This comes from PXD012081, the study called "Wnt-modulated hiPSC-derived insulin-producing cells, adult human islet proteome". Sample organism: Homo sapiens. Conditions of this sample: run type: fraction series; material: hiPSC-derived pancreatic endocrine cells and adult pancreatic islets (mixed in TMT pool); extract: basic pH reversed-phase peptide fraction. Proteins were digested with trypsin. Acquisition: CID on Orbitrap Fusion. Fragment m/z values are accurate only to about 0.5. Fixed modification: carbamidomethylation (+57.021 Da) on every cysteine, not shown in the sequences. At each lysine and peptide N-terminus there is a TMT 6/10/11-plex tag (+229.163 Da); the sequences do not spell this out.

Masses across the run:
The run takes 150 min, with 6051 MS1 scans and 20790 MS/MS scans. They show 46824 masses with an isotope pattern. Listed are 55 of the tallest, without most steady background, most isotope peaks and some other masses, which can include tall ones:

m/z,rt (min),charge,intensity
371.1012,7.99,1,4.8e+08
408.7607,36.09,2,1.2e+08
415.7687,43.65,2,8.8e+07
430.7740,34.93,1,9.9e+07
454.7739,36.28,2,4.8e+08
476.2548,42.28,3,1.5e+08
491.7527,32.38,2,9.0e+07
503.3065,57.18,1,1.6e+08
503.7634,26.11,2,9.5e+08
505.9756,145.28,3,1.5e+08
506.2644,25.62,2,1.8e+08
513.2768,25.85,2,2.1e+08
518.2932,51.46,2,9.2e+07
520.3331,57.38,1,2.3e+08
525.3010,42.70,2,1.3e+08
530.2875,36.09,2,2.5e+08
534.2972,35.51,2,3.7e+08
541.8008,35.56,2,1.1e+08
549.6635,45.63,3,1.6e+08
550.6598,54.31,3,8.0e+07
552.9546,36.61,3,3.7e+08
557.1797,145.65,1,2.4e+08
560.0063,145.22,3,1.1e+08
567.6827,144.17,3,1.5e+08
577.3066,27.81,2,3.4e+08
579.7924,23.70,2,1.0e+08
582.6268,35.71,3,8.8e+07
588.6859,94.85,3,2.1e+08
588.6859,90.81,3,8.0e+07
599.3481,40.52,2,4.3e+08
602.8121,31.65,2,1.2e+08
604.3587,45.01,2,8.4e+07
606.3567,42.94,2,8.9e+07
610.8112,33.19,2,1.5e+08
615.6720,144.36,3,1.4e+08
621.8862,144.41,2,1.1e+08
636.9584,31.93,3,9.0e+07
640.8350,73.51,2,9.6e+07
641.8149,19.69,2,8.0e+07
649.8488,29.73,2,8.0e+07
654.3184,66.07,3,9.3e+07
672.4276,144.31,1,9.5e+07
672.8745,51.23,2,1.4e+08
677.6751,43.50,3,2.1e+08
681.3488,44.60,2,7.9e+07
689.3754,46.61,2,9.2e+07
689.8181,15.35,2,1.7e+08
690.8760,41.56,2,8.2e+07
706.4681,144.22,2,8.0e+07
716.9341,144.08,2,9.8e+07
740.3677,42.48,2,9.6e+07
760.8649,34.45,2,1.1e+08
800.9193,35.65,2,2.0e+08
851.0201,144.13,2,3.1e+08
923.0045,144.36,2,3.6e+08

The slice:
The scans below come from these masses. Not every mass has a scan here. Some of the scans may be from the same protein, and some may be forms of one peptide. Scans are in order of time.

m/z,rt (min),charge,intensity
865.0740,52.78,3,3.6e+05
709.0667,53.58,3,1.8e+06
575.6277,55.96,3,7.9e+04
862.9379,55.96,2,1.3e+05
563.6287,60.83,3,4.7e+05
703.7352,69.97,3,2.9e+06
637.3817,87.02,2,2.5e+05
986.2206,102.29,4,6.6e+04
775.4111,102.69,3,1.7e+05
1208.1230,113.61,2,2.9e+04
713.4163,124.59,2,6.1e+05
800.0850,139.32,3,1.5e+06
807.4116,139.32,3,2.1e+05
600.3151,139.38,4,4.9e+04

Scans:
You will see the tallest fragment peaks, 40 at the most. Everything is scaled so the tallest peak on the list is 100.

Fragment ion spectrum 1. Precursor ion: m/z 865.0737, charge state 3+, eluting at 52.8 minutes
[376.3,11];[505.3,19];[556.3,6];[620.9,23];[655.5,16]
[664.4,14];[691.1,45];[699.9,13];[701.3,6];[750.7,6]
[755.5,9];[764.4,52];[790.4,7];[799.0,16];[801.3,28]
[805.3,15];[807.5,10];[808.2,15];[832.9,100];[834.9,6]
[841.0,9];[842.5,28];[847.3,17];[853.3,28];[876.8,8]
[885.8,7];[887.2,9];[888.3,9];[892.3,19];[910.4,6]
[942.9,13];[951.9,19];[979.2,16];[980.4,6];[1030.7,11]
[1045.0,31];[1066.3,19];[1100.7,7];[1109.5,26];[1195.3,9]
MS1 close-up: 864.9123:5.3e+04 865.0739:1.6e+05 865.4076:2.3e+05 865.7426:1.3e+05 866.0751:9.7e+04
Assignments:
- 376.3: y1+ +K
- 505.3: y2+ +E
- 691.1: y3+ +W
- 805.3: y4+ +N
- 892.3: y5+ +S
- 1066.3: y7+ +SS
- 1195.3: y8+ +E
- 910.4: b6+
- 556.3: b8++ +SN
- 620.9: b9++ +E
- 664.4: b10++ +S
- 699.9: b11++ +A
- 764.4: b12++ +E
- 808.2: b13++ +S
- 951.9: b16++ +SSN
- 1045.0: b17++ +W
- 1109.5: b18++ +E
- 885.8: b15-H2O++
- 942.9: b16-H2O++
- 799.0: y12++ or b13-H2O++
- 842.5: y13++ or b14-H2O++
- 979.2: y6+ or b7-H2O+
Candidates, best first: {"LDHGEESNESAESSSNWEK": "99%"}
Source protein: SWI/SNF-related matrix-associated actin-dependent regulator of chromatin subfamily A containing DEAD/H box 1 (SMARCAD1, Q9H4L7)

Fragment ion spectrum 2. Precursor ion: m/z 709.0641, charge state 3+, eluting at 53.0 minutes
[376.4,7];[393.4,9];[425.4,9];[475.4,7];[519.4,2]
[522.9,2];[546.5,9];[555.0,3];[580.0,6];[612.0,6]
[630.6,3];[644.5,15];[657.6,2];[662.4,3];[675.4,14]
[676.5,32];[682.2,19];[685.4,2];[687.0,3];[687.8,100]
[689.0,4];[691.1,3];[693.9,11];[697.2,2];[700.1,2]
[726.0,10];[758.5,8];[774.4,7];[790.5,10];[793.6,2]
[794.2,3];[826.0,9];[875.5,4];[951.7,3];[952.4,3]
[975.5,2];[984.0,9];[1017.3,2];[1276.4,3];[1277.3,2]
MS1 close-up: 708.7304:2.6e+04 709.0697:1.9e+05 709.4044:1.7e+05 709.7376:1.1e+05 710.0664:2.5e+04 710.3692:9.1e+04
Assignments:
- 376.4: y1+ +K
- 475.4: y2+ +V
- 546.5: y3+ +A
- 675.4: y4+ +E
- 774.4: y5+ +V
- 425.4: b3++ +KM(ox)D
- 555.0: b6++ +STA
- 612.0: b7++ +N
- 676.5: b8++ +E
- 726.0: b9++ +V
- 790.5: b10++ +E
- 826.0: b11++ +A
- 875.5: b12++ +V
- 687.8: y11-H2O++ or y11-NH3++
Candidates, best first: {"KM(ox)DSTANEVEAVK": "99%"}
Source protein: Protein disulfide-isomerase (P4HB, P07237)

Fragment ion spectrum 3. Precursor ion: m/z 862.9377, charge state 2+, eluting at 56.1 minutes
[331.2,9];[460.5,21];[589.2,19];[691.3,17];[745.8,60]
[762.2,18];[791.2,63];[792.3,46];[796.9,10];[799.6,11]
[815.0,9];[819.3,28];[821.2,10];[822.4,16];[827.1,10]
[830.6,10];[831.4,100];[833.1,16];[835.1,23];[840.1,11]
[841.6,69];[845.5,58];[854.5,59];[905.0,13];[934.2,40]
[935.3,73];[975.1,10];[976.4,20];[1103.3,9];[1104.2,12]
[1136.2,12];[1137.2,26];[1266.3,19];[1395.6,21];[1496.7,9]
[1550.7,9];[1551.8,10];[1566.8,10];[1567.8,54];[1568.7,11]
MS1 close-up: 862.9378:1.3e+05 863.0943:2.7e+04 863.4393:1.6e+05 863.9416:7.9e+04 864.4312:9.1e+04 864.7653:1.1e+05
Assignments:
- 821.2: y7+
- 934.2: y8+ +L
- 1136.2: y10+ +SD
- 589.2: b3+ +TEE
- 791.2: b5+ +SD
- 975.1: b7+ +LA
- 1103.3: b8+ +Q
- 1550.7: b12+
- 331.2: y3+ or b1+
- 1551.8: b12+ M+1
Candidates, best first: {"TEESDLAQQYGVR": "99%"}
Source protein: Protein disulfide-isomerase (P4HB, P07237)

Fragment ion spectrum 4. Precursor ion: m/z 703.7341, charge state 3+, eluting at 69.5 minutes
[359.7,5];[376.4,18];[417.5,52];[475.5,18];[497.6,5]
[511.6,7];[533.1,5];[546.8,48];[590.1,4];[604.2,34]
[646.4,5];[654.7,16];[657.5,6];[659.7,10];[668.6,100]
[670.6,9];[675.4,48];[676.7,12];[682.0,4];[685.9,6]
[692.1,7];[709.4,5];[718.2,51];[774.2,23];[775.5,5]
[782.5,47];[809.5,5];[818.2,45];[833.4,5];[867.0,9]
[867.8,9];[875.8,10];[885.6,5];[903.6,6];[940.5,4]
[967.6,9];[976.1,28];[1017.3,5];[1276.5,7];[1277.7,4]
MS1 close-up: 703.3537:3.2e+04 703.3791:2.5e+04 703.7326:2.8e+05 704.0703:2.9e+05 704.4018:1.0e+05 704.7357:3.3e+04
Compared with scan 2, this peptide measures about 15.99 Da lighter. The peaks in common include scan 2's y1+, y2+ and y4+. Moved by the same mass, divided by the ion's charge: scan 2's b3++ to 417.5, b6++ to 546.8, b7++ to 604.2, b8++ to 668.6, b9++ to 718.2.
Assignments:
- 376.4: y1+ +K
- 475.5: y2+ +V
- 675.4: y4+ +EA
- 359.7: b2++ +KM
- 833.4: b3+ +D
- 417.5: b3++
- 511.6: b5++ +ST
- 546.8: b6++ +A
- 604.2: b7++ +N
- 668.6: b8++ +E
- 718.2: b9++ +V
- 782.5: b10++ +E
- 818.2: b11++ +A
- 867.8: b12++ +V
- 657.5: y4-H2O+
- 885.6: y6-H2O+
- 659.7: b8-H2O++ or b8-NH3++
Candidates, best first: {"KMDSTANEVEAVK": "99%"}
Source protein: Protein disulfide-isomerase (P4HB, P07237)

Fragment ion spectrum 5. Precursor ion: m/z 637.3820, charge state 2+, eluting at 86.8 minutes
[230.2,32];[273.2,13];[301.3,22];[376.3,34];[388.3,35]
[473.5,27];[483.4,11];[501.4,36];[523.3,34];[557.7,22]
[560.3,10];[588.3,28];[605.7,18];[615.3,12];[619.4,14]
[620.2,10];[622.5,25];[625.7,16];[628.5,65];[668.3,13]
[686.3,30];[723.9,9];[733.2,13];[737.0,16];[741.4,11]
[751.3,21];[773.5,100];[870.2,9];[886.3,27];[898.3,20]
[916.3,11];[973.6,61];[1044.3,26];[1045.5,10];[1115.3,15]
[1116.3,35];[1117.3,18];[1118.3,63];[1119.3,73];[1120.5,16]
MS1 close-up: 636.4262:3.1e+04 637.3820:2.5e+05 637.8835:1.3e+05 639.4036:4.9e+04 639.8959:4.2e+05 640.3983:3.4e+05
Assignments:
- 376.3: y1+ +K
- 523.3: y2+ +F
- 686.3: y3+ +Y
- 773.5: y4+ +S
- 886.3: y5+ +I
- 973.6: y6+ +S
- 301.3: b1+ +A
- 388.3: b2+ +S
- 501.4: b3+ +I
- 588.3: b4+ +S
- 751.3: b5+ +Y
- 898.3: b6+ +F
- 668.3: y3-H2O+
- 483.4: b3-H2O+
- 733.2: b5-H2O+
- 273.2: a1+
- 473.5: a3+
- 560.3: a4+
- 628.5: p-H2O++
Candidates, best first: {"ASISYFK": "99%"}
Source protein: SWI/SNF-related matrix-associated actin-dependent regulator of chromatin subfamily A containing DEAD/H box 1 (SMARCAD1, Q9H4L7)

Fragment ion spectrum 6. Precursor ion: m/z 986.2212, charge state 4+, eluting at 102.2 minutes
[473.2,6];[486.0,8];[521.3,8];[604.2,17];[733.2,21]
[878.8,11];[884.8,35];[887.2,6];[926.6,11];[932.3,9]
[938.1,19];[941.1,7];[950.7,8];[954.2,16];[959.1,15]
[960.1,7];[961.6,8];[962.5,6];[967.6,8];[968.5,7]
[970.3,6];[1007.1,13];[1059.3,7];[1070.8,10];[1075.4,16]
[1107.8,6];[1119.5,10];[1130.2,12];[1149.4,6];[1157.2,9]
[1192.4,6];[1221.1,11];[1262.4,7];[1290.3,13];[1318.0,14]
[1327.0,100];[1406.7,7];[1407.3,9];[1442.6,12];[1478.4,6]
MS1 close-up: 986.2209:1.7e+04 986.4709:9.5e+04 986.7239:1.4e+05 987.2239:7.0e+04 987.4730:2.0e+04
Assignments:
- 473.2: y4+
- 1007.1: y15++
- 1075.4: y16++ +H
- 1149.4: y17++ +F
- 1192.4: y18++ +S
- 1221.1: y19++ +G
- 1327.0: y21++ +PN
- 884.8: y21+++
- 1406.7: y22++ +C
- 938.1: y22+++
- 1442.6: y23++ +A
- 604.2: b4+
- 733.2: b5+ +E
- 887.2: b7+ +PG
- 1059.3: b9+ +TA
- 1130.2: b10+ +A
- 1290.3: b11+ +C
- 1119.5: b27+++
- 1157.2: b28+++ +I
- 970.3: b8-H2O+
- 1262.4: a11+
- 1318.0: y21-NH3++ or y21-H2O++
Candidates, best first: {"DGSDEPGTAACPNGSFHCTNTGYKPLYIPSNR": "90%"}
Source protein: Glucosidase 2 subunit beta (PRKCSH, P14314)

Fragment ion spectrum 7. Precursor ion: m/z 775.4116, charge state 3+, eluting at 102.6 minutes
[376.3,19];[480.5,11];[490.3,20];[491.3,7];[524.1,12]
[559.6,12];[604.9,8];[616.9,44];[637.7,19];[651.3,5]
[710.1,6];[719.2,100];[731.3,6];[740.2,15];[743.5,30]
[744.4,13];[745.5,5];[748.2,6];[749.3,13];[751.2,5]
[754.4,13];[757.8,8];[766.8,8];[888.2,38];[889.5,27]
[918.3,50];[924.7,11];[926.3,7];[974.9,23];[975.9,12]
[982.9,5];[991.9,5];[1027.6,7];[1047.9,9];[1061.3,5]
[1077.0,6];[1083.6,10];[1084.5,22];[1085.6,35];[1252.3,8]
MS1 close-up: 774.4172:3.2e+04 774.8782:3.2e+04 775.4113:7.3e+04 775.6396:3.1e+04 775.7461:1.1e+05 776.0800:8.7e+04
Assignments:
- 376.3: y1+ +K
- 748.2: y4+ +QED
- 637.7: y7++ +PAK
- 719.2: y8++ +Y
- 918.3: y11++ +PWD
- 982.9: y12++ +E
- 490.3: b2+ +ME
- 888.2: b5+ +PWD
- 974.9: b12++
- 731.3: y4-NH3+
- 710.1: y8-H2O++
Candidates, best first: {"MEPWDYPAKQEDK": "99%"}
Source protein: Small ribosomal subunit protein mS34 (MRPS34, P82930)

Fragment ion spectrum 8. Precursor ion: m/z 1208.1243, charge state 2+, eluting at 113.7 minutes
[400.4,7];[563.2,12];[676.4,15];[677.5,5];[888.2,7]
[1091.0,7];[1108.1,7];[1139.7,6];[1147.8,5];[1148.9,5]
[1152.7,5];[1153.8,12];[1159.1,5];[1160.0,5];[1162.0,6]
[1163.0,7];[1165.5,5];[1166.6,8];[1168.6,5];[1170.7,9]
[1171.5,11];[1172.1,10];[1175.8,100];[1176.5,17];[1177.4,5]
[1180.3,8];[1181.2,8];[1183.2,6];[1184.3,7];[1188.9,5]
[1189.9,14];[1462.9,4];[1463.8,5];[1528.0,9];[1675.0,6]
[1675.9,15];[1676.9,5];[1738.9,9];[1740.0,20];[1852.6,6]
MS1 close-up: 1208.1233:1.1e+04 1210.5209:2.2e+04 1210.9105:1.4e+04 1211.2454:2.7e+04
Assignments:
- 1738.9: y15+
- 563.2: b3+ +VAY
- 676.4: b4+ +I
- 677.5: b4+ M+1
Candidates, best first: {"VAYIPDEM(ox)AAQQNPLQQPR with an M+1 precursor": "80%"}
Source protein: Insulin-like growth factor 2 mRNA-binding protein 3 (IGF2BP3, O00425), if the peptide is right

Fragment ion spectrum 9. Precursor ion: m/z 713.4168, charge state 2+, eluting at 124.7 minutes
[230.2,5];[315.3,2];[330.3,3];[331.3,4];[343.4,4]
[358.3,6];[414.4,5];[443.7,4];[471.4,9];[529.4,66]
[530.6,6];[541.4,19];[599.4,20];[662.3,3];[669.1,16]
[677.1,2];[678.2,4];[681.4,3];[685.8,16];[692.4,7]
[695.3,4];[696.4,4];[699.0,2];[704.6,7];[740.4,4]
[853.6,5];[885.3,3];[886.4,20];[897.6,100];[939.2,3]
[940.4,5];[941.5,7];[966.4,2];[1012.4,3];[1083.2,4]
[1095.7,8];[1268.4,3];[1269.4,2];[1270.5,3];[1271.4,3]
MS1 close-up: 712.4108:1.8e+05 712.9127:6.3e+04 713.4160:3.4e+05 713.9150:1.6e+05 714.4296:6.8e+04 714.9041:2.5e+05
Assignments:
- 331.3: y3+ +VGR
- 897.6: y8+
- 343.4: b1+ +L
- 414.4: b2+ +A
- 529.4: b3+ +D
- 740.4: b5+ +PN
- 853.6: b6+ +L
- 1095.7: b8+ +LE
- 315.3: a1+
- 704.6: p-H2O++
Candidates, best first: {"LADPNLLEVGR": "99%"}
Source protein: Semaphorin-5A (SEMA5A, Q13591)

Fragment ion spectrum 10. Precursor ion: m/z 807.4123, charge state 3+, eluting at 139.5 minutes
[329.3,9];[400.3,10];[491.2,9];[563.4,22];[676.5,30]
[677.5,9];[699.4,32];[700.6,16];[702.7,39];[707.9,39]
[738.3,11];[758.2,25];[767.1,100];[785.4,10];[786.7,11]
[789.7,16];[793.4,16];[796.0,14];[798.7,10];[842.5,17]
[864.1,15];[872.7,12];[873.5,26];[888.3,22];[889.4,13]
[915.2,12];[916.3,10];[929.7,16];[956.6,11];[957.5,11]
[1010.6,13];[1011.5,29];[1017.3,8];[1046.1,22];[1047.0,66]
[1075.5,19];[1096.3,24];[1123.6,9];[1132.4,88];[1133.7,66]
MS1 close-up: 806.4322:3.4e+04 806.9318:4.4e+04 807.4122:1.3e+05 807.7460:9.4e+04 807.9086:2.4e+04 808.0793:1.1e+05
Assignments: none
Candidates, best first: no confident match

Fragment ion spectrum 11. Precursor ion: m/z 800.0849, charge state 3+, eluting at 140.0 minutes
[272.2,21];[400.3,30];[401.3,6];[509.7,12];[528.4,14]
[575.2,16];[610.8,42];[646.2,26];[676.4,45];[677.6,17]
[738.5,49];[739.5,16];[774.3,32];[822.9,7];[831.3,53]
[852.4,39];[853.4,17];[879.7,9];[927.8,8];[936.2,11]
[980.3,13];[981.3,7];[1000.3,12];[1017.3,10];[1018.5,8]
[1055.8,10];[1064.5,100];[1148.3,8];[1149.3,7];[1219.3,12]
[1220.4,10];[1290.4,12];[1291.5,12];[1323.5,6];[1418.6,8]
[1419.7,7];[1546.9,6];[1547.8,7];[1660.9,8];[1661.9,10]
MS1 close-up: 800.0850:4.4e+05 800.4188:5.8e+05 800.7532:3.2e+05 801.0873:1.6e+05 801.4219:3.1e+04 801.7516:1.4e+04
Assignments:
- 272.2: y2+ +PR
- 528.4: y4+ +QQ
- 738.5: y6+ +PL
- 852.4: y7+ +N
- 980.3: y8+ +Q
- 676.4: b4+
- 610.8: b9++
- 1290.4: b10+ +A
- 646.2: b10++
- 1418.6: b11+ +Q
- 1546.9: b12+ +Q
- 774.3: b12++
- 1660.9: b13+ +N
- 831.3: b13++
- 879.7: b14++ +P
- 936.2: b15++ +L
- 1064.5: b17++ +QQ
- 400.3: y3+ or b2+
- 1000.3: y17++ or b16++
- 677.6: b4+ M+1
- 739.5: y6+ M+1
- 853.4: y7+ M+1
- 981.3: y8+ M+1
- 1291.5: b10+ M+1
- 1419.7: b11+ M+1
- 1547.8: b12+ M+1
- 1661.9: b13+ M+1
Candidates, best first: {"VAYIPDEMAAQQNPLQQPR": "99%"}
Source protein: Insulin-like growth factor 2 mRNA-binding protein 3 (IGF2BP3, O00425)

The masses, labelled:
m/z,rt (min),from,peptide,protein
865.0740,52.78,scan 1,LDHGEESNESAESSSNWEK,SMARCAD1
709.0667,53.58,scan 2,KM(ox)DSTANEVEAVK,P4HB
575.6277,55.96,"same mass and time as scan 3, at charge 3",TEESDLAQQYGVR,P4HB
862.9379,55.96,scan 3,TEESDLAQQYGVR,P4HB
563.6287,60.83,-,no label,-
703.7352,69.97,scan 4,KMDSTANEVEAVK,P4HB
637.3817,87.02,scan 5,ASISYFK,SMARCAD1
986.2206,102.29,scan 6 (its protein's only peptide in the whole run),DGSDEPGTAACPNGSFHCTNTGYKPLYIPSNR,PRKCSH (rests on one peptide)
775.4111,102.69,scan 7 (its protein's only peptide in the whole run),MEPWDYPAKQEDK,MRPS34 (rests on one peptide)
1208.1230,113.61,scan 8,VAYIPDEM(ox)AAQQNPLQQPR with an M+1 precursor (uncertain),"IGF2BP3, if the peptide is right"
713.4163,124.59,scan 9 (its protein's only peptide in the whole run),LADPNLLEVGR,SEMA5A (rests on one peptide)
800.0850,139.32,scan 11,VAYIPDEMAAQQNPLQQPR,IGF2BP3
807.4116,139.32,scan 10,no label,-
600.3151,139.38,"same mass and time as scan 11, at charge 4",VAYIPDEMAAQQNPLQQPR,IGF2BP3

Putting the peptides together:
- Scans 1 and 5: 2 peptides of SWI/SNF-related matrix-associated actin-dependent regulator of chromatin subfamily A containing DEAD/H box 1 (SMARCAD1, Q9H4L7). These scans cover residues 78-84 and 233-251 of its 1026 residues.
- Scans 2, 3 and 4: 2 peptides of Protein disulfide-isomerase (P4HB, P07237). These scans cover residues 85-97 and 424-436 of its 508 residues.